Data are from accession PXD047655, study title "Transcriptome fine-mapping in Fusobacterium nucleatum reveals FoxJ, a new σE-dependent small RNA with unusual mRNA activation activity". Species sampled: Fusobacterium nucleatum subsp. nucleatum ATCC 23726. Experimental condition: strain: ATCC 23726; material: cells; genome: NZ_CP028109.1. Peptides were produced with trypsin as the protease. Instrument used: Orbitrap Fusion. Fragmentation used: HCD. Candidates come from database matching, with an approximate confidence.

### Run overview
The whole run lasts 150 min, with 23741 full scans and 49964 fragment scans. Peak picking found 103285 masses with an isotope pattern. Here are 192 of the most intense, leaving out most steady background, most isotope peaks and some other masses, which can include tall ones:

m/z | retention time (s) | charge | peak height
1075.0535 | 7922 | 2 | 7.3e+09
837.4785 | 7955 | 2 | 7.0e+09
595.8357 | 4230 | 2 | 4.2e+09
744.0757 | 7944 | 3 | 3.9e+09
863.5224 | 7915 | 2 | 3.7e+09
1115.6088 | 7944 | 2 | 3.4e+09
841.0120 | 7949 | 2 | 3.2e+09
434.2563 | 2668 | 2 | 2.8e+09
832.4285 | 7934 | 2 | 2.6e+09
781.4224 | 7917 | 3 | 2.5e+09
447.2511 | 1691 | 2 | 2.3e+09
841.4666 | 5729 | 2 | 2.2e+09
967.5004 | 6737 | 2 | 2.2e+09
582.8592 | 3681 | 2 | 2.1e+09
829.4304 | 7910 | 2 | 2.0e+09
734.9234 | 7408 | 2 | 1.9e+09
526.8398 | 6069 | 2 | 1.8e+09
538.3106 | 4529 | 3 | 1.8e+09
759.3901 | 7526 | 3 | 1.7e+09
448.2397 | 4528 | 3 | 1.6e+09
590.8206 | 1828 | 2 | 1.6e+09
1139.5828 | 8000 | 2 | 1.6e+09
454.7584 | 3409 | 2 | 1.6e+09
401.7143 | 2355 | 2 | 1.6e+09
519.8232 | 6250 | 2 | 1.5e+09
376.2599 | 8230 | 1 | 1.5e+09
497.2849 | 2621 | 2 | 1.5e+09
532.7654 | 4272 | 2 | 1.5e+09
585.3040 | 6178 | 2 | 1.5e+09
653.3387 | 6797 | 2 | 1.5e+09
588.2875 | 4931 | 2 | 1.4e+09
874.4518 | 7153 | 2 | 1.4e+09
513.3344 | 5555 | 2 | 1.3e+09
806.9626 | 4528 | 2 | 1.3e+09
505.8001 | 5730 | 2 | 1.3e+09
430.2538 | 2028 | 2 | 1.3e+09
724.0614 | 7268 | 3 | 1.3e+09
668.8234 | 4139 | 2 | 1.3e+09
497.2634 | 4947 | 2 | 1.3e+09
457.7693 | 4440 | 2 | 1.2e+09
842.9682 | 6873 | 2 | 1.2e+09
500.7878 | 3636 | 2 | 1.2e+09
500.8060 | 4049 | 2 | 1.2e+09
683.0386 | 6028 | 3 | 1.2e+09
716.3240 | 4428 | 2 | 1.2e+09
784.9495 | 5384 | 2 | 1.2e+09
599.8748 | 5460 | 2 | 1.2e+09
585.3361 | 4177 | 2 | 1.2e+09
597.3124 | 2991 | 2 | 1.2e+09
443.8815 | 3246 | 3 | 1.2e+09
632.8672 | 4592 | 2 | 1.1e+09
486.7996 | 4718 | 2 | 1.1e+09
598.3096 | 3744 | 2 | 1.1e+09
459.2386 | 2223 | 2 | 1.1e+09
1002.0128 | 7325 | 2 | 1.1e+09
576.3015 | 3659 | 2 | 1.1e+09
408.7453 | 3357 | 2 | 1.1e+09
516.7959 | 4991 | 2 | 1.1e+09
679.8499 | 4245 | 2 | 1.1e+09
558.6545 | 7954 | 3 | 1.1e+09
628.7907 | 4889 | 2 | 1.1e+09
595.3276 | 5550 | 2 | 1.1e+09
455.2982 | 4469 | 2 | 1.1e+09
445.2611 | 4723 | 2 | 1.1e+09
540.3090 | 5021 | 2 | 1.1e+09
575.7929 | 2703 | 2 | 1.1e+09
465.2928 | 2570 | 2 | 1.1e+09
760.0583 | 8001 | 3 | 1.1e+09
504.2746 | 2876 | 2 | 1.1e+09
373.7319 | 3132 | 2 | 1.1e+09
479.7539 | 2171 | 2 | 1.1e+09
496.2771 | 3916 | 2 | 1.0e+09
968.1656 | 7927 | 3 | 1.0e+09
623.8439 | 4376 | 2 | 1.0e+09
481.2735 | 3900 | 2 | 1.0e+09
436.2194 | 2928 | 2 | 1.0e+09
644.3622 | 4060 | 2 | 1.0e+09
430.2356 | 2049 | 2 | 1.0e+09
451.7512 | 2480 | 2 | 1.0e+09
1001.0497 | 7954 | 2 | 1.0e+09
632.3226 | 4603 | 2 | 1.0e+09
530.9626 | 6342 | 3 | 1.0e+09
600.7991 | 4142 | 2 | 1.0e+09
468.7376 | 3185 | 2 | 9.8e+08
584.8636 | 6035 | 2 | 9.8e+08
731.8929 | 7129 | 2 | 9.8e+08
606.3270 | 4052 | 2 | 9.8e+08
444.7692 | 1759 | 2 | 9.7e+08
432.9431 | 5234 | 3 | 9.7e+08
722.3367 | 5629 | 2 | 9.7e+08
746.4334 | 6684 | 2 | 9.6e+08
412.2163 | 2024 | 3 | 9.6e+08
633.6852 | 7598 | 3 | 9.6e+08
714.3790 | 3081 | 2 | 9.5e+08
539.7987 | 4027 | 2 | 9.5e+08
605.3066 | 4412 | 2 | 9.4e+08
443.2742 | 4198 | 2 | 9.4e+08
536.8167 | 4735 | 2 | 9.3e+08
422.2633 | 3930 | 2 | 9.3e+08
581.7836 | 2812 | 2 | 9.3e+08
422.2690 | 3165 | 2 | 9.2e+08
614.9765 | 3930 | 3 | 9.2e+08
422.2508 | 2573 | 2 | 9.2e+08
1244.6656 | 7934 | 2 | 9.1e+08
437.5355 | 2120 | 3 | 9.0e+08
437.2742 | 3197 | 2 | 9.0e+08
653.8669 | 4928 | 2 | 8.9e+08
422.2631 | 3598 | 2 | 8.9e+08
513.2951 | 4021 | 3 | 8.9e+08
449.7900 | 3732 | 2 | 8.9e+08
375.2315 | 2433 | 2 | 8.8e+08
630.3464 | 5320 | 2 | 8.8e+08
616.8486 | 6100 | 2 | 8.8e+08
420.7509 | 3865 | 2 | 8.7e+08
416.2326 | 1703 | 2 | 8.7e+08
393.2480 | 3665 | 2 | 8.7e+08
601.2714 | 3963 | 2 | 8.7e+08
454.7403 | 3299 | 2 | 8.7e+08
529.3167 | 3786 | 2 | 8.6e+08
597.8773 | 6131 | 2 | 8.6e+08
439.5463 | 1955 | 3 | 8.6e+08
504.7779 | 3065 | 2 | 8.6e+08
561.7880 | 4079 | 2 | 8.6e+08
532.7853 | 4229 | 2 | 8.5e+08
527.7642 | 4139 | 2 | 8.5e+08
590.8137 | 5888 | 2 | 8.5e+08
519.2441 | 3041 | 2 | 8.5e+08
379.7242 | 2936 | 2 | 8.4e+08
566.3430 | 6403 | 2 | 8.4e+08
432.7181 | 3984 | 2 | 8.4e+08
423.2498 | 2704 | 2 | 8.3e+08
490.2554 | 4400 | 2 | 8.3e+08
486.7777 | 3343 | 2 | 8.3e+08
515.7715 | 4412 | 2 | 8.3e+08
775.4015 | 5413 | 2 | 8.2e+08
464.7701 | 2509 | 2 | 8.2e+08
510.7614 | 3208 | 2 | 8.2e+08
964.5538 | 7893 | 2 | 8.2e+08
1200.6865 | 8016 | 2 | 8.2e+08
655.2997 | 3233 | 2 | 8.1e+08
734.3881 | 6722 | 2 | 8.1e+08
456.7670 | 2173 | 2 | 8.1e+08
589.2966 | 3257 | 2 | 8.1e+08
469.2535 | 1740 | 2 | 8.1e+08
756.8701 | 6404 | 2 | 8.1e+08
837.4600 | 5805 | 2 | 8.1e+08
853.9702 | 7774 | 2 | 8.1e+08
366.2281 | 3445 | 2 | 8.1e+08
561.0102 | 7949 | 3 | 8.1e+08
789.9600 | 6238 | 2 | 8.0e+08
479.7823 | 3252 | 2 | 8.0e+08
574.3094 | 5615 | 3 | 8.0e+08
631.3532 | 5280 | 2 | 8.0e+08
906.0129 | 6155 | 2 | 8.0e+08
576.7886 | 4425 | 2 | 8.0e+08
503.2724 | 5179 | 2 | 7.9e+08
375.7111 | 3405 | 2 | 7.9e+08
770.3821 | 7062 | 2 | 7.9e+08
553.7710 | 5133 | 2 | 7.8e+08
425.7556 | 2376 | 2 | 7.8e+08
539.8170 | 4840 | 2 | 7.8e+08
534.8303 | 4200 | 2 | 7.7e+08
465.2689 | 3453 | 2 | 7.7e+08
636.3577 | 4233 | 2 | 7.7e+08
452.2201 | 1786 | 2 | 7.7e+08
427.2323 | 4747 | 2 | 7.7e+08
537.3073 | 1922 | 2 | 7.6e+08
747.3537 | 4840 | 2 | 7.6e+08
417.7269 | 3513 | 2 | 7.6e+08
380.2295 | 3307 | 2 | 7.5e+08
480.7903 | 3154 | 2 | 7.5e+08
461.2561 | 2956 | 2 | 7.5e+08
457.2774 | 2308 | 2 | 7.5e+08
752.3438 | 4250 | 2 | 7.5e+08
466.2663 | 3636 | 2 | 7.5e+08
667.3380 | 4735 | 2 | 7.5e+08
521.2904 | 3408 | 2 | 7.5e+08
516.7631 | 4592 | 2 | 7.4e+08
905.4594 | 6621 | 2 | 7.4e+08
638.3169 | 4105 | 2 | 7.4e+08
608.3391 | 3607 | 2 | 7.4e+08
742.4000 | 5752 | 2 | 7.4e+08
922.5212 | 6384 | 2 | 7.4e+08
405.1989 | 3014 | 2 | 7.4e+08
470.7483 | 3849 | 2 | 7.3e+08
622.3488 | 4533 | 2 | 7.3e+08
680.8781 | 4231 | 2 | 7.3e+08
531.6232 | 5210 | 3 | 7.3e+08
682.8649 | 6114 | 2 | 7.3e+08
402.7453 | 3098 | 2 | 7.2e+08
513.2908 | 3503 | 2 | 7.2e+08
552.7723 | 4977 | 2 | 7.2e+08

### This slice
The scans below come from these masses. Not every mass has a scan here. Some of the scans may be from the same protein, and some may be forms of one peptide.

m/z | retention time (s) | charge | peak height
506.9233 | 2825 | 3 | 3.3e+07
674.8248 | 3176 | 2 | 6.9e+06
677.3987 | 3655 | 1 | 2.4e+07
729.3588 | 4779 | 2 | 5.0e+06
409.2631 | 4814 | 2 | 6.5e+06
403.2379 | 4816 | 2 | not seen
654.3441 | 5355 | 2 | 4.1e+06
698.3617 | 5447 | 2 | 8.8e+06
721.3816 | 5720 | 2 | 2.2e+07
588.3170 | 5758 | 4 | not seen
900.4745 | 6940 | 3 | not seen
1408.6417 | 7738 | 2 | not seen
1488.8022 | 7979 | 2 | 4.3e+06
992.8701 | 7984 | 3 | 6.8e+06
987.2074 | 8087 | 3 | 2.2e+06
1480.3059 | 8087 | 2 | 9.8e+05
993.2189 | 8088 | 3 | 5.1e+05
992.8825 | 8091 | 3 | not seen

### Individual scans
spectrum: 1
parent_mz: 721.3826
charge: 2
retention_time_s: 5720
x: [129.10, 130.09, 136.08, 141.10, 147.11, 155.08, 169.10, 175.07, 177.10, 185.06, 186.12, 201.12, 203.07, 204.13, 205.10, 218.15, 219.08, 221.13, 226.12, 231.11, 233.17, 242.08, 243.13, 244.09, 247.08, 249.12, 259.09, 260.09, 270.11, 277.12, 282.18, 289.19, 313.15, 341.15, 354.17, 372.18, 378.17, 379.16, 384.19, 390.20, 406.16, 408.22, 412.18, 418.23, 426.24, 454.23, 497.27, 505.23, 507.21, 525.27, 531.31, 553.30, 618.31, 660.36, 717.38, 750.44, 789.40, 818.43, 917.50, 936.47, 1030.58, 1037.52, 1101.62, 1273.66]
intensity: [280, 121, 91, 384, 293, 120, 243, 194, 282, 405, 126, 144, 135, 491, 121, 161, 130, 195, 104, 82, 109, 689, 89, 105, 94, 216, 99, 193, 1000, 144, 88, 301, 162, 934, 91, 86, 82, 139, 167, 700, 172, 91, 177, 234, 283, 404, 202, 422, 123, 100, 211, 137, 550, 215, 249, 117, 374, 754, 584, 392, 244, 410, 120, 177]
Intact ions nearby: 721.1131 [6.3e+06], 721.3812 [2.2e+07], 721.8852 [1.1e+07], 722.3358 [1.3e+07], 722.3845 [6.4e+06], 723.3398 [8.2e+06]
Likeliest peptide: APGDALVTVLDGEGK
Confidence: 99%
Peak annotations: 129.10 y1-18; 130.09 y1-17; 141.10 a2; 147.11 y1; 155.08 int PG; 169.10 b2; 186.12 y2-18; 201.12 int VT; 204.13 y2; 226.12 b3; 244.09 int GDA; 270.11 int PGD; 313.15 a4; 341.15 b4; 384.19 a5; 390.20 y4; 412.18 b5; 454.23 int PGDAL; 497.27 a6; 505.23 y5; 525.27 b6; 553.30 int PGDALV; 618.31 y6; 717.38 y7; 818.43 y8; 917.50 y9; 1030.58 y10; 1101.62 y11; 1273.66 y13
Probable co-eluting peptide: DSGFTFEELEAAK [z=2] - 203.07 b2; 218.15 y2; 260.09 b3; 289.19 y3; 418.23 y4; 531.31 y5; 660.36 y6; 789.40 y7; 936.47 y8; 1037.52 y9

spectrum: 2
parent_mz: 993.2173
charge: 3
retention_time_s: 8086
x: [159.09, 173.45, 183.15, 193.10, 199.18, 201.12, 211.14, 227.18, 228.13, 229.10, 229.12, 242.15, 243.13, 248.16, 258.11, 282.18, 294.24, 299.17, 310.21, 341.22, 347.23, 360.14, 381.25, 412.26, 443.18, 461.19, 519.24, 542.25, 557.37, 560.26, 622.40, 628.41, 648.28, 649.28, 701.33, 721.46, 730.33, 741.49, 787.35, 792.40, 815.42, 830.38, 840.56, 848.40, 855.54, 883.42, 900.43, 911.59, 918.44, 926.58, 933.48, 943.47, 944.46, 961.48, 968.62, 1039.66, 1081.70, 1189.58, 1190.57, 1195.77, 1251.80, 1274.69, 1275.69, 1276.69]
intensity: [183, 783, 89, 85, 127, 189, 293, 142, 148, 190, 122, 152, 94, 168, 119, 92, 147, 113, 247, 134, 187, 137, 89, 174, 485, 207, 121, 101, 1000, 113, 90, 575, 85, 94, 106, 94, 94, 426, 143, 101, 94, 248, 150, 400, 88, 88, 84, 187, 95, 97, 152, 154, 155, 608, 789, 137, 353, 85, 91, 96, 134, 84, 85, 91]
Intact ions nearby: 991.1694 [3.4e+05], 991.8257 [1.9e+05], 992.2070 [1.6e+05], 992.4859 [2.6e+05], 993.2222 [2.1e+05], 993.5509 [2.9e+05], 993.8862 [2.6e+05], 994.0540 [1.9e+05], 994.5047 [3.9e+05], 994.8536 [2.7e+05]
Likeliest peptide: FGWQESLIPMM(ox)TVSTGIIGAVIAPLVTK as its M+2 isotope
Confidence: 65%
Alternative assignments: FGWQESLIPM(ox)MTVSTGIIGAVIAPLVTK as its M+2 isotope (prob. 20%)
The site of the modification is ambiguous.
Peak annotations, assuming the first: 159.09 immonium W; 183.15 int IP-28; 199.18 int LI-28; 201.12 int SL; 211.14 int IP; 227.18 int LI; 228.13 int GAV; 229.10 int PM; 242.15 int IGA; 248.16 y2; 258.11 int QE; 282.18 int IAP; 310.21 int PLV; 341.22 int GIIG; 347.23 y3; 381.25 int VIAP; 519.24 b4; 557.37 y5; 628.41 y6; 648.28 b5; 649.28 b5 isotope; 741.49 y7; 830.38 b7-18; 840.56 y8; 848.40 b7; 911.59 y9; 933.48 a8; 943.47 b8-18; 944.46 b8-17; 961.48 b8; 968.62 y10; 1081.70 y11; 1189.58 b10; 1190.57 b10 isotope; 1251.80 y13

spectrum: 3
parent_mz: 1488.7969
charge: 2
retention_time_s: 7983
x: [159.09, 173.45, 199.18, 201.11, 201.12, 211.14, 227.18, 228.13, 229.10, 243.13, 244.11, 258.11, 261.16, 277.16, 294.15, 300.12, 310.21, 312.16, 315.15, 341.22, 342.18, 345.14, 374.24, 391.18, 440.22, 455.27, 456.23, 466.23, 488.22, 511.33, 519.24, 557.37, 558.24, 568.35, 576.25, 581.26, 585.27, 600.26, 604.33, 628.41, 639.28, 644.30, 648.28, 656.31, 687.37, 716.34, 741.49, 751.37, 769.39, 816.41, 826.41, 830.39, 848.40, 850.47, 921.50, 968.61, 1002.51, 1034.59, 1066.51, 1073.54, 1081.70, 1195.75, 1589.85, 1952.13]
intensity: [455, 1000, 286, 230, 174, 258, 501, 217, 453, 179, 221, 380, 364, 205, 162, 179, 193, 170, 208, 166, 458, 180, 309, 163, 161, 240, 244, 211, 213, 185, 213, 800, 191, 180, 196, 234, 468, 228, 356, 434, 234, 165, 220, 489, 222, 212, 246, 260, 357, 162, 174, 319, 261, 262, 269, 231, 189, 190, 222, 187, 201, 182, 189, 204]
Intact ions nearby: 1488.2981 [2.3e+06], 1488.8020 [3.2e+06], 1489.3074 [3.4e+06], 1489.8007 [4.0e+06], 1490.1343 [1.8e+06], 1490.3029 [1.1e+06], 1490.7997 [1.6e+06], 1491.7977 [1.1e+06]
Likeliest peptide: FGWQESLIPMM(ox)TVSTGIIGAVIAPLVTK as its M+1 isotope
Confidence: 45%
Alternative assignments: FGWQESLIPM(ox)MTVSTGIIGAVIAPLVTK as its M+1 isotope (prob. 45%)
The site of the modification is ambiguous.
Peak annotations, assuming the first: 159.09 immonium W; 228.13 int GAV; 310.21 int PLV; 341.22 int GIIG; 342.18 int IPM; 345.14 int QES; 391.18 b3; 455.27 int LIPM; 519.24 b4; 557.37 y5; 576.25 int PMM(ox)TV; 628.41 y6; 648.28 b5; 741.49 y7; 830.39 b7-18; 848.40 b7; 968.61 y10; 1081.70 y11

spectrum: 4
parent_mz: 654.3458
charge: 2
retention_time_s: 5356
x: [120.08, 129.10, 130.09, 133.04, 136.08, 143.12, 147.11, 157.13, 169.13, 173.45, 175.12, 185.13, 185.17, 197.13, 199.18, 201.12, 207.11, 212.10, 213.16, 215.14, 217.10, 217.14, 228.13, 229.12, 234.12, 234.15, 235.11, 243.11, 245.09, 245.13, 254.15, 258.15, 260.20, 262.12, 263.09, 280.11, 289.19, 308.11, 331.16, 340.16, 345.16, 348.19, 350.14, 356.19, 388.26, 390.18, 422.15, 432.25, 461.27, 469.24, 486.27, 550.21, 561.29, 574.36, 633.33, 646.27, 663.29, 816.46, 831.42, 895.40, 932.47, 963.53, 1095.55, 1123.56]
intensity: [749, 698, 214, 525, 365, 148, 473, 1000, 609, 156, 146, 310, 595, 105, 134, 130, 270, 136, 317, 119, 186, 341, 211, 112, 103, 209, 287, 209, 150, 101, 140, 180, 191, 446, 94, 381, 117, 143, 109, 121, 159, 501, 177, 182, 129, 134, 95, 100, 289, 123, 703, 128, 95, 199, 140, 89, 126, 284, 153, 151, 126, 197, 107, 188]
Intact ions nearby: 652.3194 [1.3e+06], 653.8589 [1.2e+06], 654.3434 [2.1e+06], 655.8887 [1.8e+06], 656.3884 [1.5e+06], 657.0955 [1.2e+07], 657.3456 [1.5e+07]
Likeliest peptide: AIC(cam)FNQLINSK
Confidence: 99%
Peak annotations: 120.08 immonium F; 129.10 y1-18; 130.09 y1-17; 133.04 immonium C(cam); 147.11 y1; 157.13 a2; 185.13 b2; 234.15 y2; 331.16 y3-17; 345.16 b3; 348.19 y3; 356.19 int NQL; 390.18 int FNQ; 422.15 int C(cam)FN; 461.27 y4; 550.21 int C(cam)FNQ; 574.36 y5; 816.46 y7; 963.53 y8; 1123.56 y9

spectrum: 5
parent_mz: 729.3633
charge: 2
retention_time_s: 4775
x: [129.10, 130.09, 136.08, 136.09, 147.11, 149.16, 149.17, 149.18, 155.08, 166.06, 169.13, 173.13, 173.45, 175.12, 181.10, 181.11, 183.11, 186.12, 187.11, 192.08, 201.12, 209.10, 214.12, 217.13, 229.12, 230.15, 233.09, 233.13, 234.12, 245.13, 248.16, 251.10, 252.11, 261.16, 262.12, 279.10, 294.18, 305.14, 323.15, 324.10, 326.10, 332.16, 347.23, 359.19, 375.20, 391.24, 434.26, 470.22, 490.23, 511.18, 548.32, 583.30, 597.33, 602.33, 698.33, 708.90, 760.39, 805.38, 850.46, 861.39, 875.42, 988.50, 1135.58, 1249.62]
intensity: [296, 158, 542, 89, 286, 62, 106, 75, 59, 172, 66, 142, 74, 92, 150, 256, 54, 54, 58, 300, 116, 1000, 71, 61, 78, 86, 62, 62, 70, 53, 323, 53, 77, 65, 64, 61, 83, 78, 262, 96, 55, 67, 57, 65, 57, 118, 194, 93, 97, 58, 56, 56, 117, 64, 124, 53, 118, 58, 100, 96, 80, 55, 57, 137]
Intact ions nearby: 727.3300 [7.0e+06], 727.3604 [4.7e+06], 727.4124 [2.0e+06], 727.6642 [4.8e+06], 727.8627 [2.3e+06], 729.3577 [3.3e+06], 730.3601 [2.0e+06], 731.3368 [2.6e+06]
Likeliest peptide: AHNFLDYYSVTK
Confidence: 90%
Peak annotations: 129.10 y1-18; 130.09 y1-17; 136.08 immonium Y; 147.11 y1; 173.13 int VT-28; 181.11 a2; 183.11 int VT-18; 187.11 int SV; 201.12 int VT; 209.10 b2; 229.12 int LD; 230.15 y2-18; 233.09 int YS-18; 234.12 int NF-28; 248.16 y2; 251.10 int YS; 252.11 int HN; 262.12 int NF; 279.10 int DY; 305.14 b3-18; 323.15 b3; 347.23 y3; 375.20 int NFL; 434.26 y4; 470.22 b4; 490.23 int NFLD; 583.30 b5; 597.33 y5; 698.33 b6; 760.39 y6; 861.39 b7; 875.42 y7; 988.50 y8; 1135.58 y9; 1249.62 y10

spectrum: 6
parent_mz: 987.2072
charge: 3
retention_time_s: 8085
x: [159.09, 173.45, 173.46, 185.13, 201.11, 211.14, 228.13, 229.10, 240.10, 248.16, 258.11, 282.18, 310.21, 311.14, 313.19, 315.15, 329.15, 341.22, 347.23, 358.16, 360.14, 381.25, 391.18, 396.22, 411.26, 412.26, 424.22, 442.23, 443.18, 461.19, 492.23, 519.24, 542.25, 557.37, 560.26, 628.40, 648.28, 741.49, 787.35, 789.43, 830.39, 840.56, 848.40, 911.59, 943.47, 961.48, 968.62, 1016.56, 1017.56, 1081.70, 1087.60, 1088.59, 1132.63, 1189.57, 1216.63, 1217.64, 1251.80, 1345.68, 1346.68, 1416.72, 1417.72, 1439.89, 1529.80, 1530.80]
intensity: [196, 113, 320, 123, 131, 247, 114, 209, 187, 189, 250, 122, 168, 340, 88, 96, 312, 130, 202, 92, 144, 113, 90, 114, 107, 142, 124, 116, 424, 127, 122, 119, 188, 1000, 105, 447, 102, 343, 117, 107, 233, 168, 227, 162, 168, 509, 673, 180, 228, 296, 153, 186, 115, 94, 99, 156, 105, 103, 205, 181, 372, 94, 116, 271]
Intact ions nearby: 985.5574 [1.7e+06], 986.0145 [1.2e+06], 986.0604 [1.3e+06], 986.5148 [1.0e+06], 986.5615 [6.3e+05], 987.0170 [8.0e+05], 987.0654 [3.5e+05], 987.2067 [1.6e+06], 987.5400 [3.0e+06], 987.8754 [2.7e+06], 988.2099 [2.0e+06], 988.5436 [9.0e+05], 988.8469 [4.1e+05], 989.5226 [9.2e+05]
Likeliest peptide: FGWQESLIPMMTVSTGIIGAVIAPLVTK
Confidence: 99%
Peak annotations: 159.09 immonium W; 185.13 int IA; 201.11 int PM-28; 211.14 int IP; 228.13 int GAV; 229.10 int PM; 248.16 y2; 282.18 int IAP; 310.21 int PLV; 315.15 int WQ; 341.22 int GIIG; 347.23 y3; 360.14 int PMM; 381.25 int VIAP; 391.18 b3; 411.26 int SLIP; 461.19 int PMMT; 519.24 b4; 557.37 y5; 560.26 int PMMTV; 628.40 y6; 648.28 b5; 741.49 y7; 830.39 b7-18; 840.56 y8; 848.40 b7; 911.59 y9; 943.47 b8-18; 961.48 b8; 968.62 y10; 1081.70 y11; 1189.57 b10; 1251.80 y13; 1439.89 y15
Probable co-eluting peptide: EQAIIAEEAGAVAVMALER [z=2] - 258.11 b2; 329.15 b3; 442.23 b4; 789.43 y7; 1016.56 y10; 1087.60 y11; 1216.63 y12; 1345.68 y13; 1416.72 y14; 1529.80 y15

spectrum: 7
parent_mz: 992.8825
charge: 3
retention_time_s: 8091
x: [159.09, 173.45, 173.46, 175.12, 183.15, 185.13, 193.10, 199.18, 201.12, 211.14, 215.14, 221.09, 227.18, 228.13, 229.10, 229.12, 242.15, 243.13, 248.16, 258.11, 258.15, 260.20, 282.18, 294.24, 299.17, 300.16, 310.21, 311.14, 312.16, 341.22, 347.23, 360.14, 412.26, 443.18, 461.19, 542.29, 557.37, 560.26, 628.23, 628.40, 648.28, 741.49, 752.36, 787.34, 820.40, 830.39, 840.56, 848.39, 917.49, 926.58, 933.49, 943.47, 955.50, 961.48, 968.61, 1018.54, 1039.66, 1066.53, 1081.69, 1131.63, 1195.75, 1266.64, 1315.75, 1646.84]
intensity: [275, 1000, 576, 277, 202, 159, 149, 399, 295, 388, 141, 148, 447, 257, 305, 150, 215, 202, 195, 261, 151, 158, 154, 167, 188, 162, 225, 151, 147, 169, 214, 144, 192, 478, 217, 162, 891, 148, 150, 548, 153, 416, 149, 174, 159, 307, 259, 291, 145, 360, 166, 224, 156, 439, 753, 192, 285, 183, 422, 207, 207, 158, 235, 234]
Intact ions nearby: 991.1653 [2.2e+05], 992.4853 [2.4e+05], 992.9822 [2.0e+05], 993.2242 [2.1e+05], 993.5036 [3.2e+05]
Likeliest peptide: FGWQESLIPMM(ox)TVSTGIIGAVIAPLVTK as its M+1 isotope
Confidence: 45%
Alternative assignments: FGWQESLIPM(ox)MTVSTGIIGAVIAPLVTK as its M+1 isotope (prob. 45%)
The site of the modification is ambiguous.
Peak annotations, assuming the first: 159.09 immonium W; 228.13 int GAV; 242.15 int IGA; 248.16 y2; 282.18 int IAP; 310.21 int PLV; 341.22 int GIIG; 347.23 y3; 557.37 y5; 628.40 y6; 648.28 b5; 741.49 y7; 820.40 a7; 830.39 b7-18; 840.56 y8; 848.39 b7; 933.49 a8; 943.47 b8-18; 961.48 b8; 968.61 y10; 1081.69 y11

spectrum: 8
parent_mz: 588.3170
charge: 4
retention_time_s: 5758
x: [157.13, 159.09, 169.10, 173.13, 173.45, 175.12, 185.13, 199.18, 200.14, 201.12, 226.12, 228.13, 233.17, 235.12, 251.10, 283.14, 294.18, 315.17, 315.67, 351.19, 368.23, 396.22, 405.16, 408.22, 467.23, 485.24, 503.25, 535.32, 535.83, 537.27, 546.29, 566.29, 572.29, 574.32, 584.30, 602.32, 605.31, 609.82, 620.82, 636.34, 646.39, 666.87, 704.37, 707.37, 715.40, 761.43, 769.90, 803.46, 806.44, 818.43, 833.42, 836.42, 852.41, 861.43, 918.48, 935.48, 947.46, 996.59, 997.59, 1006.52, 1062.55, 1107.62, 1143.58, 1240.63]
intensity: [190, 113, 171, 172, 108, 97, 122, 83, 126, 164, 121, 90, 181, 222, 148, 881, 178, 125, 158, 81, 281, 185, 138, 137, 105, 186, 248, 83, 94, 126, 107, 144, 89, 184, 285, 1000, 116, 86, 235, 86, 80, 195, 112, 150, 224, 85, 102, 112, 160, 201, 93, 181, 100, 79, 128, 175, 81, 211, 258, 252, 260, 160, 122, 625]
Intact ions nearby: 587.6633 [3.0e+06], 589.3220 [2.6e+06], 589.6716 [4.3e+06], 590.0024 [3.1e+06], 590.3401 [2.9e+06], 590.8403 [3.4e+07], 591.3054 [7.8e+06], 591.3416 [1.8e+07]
Likeliest peptide: KGESTVLPANIPHAVEAVENFK
Confidence: 99%
Peak annotations: 169.10 b2-17; 173.13 int TV-28; 200.14 int NI-28; 201.12 int TV; 228.13 int NI; 235.12 int PH; 283.14 int PAN; 294.18 y2; 315.17 b3; 396.22 int LPAN; 408.22 y3; 485.24 b5-18; 503.25 b5; 537.27 y4; 572.29 y10^2+; 574.32 a6; 584.30 b6-18; 602.32 b6; 605.31 int PHAVEA; 620.82 y11^2+; 636.34 y5; 707.37 y6; 715.40 b7; 769.90 y14^2+; 818.43 y15^2+; 836.42 y7; 935.48 y8; 1006.52 y9; 1143.58 y10; 1240.63 y11

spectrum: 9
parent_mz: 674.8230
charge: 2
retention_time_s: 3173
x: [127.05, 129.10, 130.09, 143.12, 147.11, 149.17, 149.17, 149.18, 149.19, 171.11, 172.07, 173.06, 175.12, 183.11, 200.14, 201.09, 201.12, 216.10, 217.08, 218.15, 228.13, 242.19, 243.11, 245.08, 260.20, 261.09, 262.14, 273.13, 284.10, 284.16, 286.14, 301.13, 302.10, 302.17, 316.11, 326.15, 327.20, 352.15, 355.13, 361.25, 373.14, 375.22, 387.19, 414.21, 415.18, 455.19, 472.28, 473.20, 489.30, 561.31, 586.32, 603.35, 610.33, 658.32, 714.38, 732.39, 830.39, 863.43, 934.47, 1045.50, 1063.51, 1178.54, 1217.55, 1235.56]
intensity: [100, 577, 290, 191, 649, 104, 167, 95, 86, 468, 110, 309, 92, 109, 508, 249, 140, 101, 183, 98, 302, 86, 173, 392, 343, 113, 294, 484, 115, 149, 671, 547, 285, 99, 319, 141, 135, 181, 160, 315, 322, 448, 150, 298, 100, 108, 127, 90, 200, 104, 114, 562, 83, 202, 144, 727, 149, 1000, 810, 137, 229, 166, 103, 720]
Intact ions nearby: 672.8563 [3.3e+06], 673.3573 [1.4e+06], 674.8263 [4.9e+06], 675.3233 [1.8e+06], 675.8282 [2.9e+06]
Likeliest peptide: IGDEAMENQTLK
Confidence: 99%
Peak annotations: 129.10 y1-18; 130.09 y1-17; 143.12 a2; 147.11 y1; 171.11 b2; 173.06 int GD; 201.09 int EA; 217.08 int DE-28; 242.19 y2-18; 243.11 int NQ; 245.08 int DE; 260.20 y2; 261.09 int ME; 286.14 b3; 302.10 int GDE; 316.11 int DEA; 361.25 y3; 373.14 int GDEA; 387.19 a4; 415.18 b4; 472.28 y4-17; 473.20 int ENQT; 489.30 y4; 586.32 y5-17; 603.35 y5; 714.38 y6-18; 732.39 y6; 863.43 y7; 934.47 y8; 1045.50 y9-18; 1063.51 y9; 1178.54 y10; 1217.55 y11-18; 1235.56 y11

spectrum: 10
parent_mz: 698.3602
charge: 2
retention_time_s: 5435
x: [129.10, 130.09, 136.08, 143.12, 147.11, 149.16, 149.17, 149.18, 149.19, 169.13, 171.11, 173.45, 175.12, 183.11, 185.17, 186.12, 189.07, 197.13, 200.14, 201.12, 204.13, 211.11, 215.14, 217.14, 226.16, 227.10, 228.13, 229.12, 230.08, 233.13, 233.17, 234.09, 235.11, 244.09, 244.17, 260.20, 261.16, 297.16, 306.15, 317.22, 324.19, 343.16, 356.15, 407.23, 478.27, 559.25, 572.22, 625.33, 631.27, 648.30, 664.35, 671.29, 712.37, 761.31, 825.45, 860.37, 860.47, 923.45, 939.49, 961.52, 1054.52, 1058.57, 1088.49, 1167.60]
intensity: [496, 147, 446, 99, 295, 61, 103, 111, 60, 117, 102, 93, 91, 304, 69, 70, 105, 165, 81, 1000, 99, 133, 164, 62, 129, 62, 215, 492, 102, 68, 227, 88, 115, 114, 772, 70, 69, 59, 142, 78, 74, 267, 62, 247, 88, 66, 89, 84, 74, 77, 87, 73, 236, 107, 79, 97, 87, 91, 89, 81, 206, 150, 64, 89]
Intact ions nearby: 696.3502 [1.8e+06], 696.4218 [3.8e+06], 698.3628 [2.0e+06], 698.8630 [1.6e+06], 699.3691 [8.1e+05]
Likeliest peptide: EVIDNLSFAYPK
Confidence: 99%
Peak annotations: 129.10 y1-18; 130.09 y1-17; 136.08 immonium Y; 147.11 y1; 200.14 int NL-28; 201.12 a2; 211.11 b2-18; 226.16 y2-18; 228.13 int NL; 229.12 b2; 230.08 int DN; 235.11 int SF; 244.17 y2; 306.15 int SFA; 324.19 b3-18; 343.16 int IDN; 407.23 y3; 478.27 y4; 625.33 y5; 712.37 y6; 825.45 y7; 939.49 y8; 1054.52 y9; 1167.60 y10
Probable co-eluting peptide: SDDRTGEVVEFPVTLDTSK [z=3] - 664.35 y6; 761.31 b7; 860.37 b8; 860.47 y8; 1088.49 b10

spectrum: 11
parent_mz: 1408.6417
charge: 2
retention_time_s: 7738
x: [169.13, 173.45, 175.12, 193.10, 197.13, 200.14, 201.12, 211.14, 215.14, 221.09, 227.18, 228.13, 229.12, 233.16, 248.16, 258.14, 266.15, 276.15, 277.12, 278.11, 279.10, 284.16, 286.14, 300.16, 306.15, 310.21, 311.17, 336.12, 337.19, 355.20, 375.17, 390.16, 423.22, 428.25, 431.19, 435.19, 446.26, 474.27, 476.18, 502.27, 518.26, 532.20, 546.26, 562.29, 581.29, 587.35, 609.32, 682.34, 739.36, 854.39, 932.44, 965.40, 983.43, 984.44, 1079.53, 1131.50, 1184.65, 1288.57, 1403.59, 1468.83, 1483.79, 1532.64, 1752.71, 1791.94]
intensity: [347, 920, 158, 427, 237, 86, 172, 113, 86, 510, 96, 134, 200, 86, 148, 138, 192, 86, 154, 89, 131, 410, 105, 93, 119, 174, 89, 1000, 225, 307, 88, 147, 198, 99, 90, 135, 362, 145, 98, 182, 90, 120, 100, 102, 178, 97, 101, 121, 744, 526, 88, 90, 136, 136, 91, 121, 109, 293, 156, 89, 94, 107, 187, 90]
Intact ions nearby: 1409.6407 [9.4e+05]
Likeliest peptide: none found

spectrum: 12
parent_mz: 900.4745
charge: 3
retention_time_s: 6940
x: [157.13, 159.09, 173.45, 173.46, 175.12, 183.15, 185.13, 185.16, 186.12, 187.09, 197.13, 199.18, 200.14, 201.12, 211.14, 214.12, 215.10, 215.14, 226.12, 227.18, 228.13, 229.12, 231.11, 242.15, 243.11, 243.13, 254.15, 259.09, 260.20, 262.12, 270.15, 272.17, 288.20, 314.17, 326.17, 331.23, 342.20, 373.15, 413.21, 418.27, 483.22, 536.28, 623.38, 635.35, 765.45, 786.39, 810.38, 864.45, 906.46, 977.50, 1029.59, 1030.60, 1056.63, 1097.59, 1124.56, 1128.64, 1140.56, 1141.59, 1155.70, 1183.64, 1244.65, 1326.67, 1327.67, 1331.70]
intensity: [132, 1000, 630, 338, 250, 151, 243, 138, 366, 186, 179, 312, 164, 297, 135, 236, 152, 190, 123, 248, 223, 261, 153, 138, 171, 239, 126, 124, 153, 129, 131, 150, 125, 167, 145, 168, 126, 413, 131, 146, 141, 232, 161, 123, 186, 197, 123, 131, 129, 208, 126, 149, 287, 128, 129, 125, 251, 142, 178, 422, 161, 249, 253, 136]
Likeliest peptide: not identified

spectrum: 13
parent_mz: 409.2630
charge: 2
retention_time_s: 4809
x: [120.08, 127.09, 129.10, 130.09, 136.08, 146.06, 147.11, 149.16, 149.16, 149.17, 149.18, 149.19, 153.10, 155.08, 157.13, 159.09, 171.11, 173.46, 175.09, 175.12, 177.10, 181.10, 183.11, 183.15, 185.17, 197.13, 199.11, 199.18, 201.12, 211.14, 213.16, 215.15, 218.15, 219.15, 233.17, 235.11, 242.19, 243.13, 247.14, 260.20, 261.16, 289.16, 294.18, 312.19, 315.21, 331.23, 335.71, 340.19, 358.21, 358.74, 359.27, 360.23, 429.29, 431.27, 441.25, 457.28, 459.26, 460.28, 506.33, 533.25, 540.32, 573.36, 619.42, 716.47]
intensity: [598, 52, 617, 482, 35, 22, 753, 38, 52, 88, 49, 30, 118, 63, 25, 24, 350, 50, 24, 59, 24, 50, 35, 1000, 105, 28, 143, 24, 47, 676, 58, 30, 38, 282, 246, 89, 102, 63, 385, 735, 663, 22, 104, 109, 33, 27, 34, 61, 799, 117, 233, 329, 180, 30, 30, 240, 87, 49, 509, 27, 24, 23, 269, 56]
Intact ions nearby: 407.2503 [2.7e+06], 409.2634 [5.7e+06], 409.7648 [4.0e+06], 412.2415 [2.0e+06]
Likeliest peptide: TPIFVIK
Confidence: 99%
Peak annotations: 120.08 immonium F; 129.10 y1-18; 130.09 y1-17; 147.11 y1; 171.11 a2; 181.10 b2-18; 199.11 b2; 242.19 y2-18; 260.20 y2; 294.18 b3-18; 312.19 b3; 358.21 int PIF; 358.74 y6^2+; 359.27 y3; 360.23 int IFV; 431.27 a4; 441.25 b4-18; 457.28 int PIFV; 459.26 b4; 506.33 y4; 540.32 b5-18; 619.42 y5; 716.47 y6

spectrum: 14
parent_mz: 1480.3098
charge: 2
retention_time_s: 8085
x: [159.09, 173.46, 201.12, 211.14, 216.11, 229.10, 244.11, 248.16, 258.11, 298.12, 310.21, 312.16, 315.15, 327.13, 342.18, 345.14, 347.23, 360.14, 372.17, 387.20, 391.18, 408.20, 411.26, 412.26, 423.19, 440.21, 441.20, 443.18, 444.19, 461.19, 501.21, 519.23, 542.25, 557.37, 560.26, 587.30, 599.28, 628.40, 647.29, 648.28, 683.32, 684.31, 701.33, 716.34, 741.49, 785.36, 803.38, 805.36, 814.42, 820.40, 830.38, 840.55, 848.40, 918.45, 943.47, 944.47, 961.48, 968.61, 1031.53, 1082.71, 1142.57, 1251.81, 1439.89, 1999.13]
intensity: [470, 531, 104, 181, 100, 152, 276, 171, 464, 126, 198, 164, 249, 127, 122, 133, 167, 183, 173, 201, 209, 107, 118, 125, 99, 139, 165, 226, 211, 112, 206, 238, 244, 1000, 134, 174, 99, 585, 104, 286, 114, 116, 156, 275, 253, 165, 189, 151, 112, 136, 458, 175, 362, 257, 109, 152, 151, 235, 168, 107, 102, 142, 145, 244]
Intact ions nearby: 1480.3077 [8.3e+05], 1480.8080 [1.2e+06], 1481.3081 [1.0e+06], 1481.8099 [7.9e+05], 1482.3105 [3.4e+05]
The same neutral mass as scan 6, in a different charge state and at about the same time. Recurring here: that scan's y3, y5, y6, y7, y8, y10, y13 and y15.
Likeliest peptide: FGWQESLIPMMTVSTGIIGAVIAPLVTK
Confidence: 99%
Peak annotations: 159.09 immonium W; 201.12 int SL; 211.14 int IP; 216.11 int GW-28; 229.10 int PM; 244.11 int GW; 248.16 y2; 258.11 int QE; 310.21 int PLV; 315.15 int WQ; 327.13 int QES-18; 342.18 int IPM; 345.14 int QES; 347.23 y3; 360.14 int PMM; 372.17 int GWQ; 391.18 b3; 411.26 int SLIP; 444.19 int WQE; 461.19 int PMMT; 501.21 int GWQE; 519.23 b4; 557.37 y5; 560.26 int PMMTV; 628.40 y6; 647.29 int PMMTVS; 648.28 b5; 741.49 y7; 820.40 a7; 830.38 b7-18; 840.55 y8; 848.40 b7; 943.47 b8-18; 961.48 b8; 968.61 y10; 1251.81 y13; 1439.89 y15; 1999.13 y20

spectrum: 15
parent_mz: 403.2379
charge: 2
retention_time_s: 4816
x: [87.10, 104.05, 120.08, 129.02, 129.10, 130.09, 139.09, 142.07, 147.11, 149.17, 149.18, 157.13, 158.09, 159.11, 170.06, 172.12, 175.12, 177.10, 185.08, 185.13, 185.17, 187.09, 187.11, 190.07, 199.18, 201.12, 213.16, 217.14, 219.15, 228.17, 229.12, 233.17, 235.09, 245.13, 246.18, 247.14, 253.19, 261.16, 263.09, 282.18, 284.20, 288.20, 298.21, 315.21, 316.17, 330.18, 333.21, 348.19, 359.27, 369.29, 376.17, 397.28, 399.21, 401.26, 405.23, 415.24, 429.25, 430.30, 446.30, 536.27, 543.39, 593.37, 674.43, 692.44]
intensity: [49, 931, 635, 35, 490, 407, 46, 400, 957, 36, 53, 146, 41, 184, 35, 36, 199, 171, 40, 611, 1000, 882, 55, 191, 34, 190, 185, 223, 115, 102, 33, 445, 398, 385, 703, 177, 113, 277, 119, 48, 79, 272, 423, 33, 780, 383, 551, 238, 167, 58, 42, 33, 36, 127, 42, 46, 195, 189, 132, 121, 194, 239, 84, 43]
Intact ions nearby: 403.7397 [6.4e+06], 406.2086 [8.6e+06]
Likeliest peptide: MMLALVK
Confidence: 99%
Peak annotations: 104.05 immonium M; 129.10 y1-18; 130.09 y1-17; 147.11 y1; 228.17 y2-18; 235.09 a2; 246.18 y2; 263.09 b2; 284.20 int ALV; 298.21 int LAL; 316.17 int MLA; 359.27 y3; 376.17 b3; 397.28 int LALV; 429.25 int MLAL; 430.30 y4; 543.39 y5; 674.43 y6
Probable co-eluting peptide: LVFISVK [z=2] - 213.16 b2; 333.21 y3; 446.30 y4; 593.37 y5; 692.44 y6

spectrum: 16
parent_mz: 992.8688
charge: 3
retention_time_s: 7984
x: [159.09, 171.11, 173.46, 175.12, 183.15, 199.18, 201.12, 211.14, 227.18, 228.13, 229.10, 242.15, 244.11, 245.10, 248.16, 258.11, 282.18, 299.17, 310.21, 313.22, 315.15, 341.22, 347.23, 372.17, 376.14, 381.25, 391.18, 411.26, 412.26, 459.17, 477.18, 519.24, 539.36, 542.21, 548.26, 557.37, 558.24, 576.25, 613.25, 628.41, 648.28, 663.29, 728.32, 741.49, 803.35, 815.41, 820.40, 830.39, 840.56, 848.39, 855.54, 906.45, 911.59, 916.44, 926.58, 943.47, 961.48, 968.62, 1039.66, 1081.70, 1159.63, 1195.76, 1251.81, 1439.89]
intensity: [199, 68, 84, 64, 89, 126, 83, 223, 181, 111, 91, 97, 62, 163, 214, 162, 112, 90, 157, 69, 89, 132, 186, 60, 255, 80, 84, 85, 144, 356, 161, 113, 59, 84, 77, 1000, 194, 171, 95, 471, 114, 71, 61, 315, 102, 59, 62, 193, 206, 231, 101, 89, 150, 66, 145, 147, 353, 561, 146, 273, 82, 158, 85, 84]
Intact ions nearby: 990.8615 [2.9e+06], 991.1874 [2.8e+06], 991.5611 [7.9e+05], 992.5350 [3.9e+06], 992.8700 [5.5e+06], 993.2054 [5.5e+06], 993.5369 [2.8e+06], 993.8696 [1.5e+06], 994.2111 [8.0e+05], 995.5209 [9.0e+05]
Likeliest peptide: FGWQESLIPMM(ox)TVSTGIIGAVIAPLVTK as its M+1 isotope
Confidence: 50%
Alternative assignments: FGWQESLIPM(ox)MTVSTGIIGAVIAPLVTK as its M+1 isotope (prob. 45%)
The site of the modification is ambiguous.
Peak annotations, assuming the first: 159.09 immonium W; 171.11 int GI; 183.15 int IP-28; 199.18 int LI-28; 201.12 int SL; 211.14 int IP; 227.18 int LI; 228.13 int GAV; 229.10 int PM; 242.15 int IGA; 244.11 int GW; 248.16 y2; 258.11 int QE; 282.18 int IAP; 310.21 int PLV; 315.15 int WQ; 341.22 int GIIG; 347.23 y3; 372.17 int GWQ; 376.14 int PMM(ox); 381.25 int VIAP; 391.18 b3; 411.26 int SLIP; 477.18 int PMM(ox)T; 519.24 b4; 539.36 y5-18; 557.37 y5; 576.25 int PMM(ox)TV; 628.41 y6; 648.28 b5; 663.29 int PMM(ox)TVS; 741.49 y7; 820.40 a7; 830.39 b7-18; 840.56 y8; 848.39 b7; 911.59 y9; 943.47 b8-18; 961.48 b8; 968.62 y10; 1081.70 y11; 1251.81 y13; 1439.89 y15

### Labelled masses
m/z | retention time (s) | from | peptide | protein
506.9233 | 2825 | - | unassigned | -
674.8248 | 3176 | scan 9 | IGDEAMENQTLK | Cupin domain protein (D5RBQ9)
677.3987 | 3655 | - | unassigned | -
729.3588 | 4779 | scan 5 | AHNFLDYYSVTK | histidine kinase (D5RB55)
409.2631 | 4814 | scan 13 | TPIFVIK | histidine kinase (D5RB55)
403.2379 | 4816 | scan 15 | MMLALVK | Cupin domain protein (D5RBQ9)
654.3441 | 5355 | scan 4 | AIC(cam)FNQLINSK | Cupin domain protein (D5RBQ9)
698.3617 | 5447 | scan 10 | EVIDNLSFAYPK | histidine kinase (D5RB55)
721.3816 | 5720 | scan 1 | APGDALVTVLDGEGK | Cupin domain protein (D5RBQ9)
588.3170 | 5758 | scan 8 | KGESTVLPANIPHAVEAVENFK | Cupin domain protein (D5RBQ9)
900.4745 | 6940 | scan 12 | unassigned | -
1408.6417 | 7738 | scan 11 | unassigned | -
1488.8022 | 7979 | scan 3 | FGWQESLIPMM(ox)TVSTGIIGAVIAPLVTK as its M+1 isotope (site uncertain) | lrgB
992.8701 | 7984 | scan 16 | FGWQESLIPMM(ox)TVSTGIIGAVIAPLVTK as its M+1 isotope (site uncertain) | lrgB
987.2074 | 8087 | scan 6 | FGWQESLIPMMTVSTGIIGAVIAPLVTK | lrgB
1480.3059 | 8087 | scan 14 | FGWQESLIPMMTVSTGIIGAVIAPLVTK | lrgB
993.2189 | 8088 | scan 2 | FGWQESLIPMM(ox)TVSTGIIGAVIAPLVTK as its M+2 isotope (site uncertain) | lrgB
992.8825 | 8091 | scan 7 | FGWQESLIPMM(ox)TVSTGIIGAVIAPLVTK as its M+1 isotope (site uncertain) | lrgB

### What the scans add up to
- Scans 1, 4, 8, 9 and 15: 5 peptides of Cupin domain protein (HMPREF0397_0644, D5RBQ9). These scans cover residues 9-19, 107-118, 168-182 and 194-222 of its 222 residues.
- Scans 5, 10 and 13: 3 peptides of histidine kinase (HMPREF0397_0440, D5RB55). These scans cover residues 105-116, 235-241 and 303-314 of its 434 residues.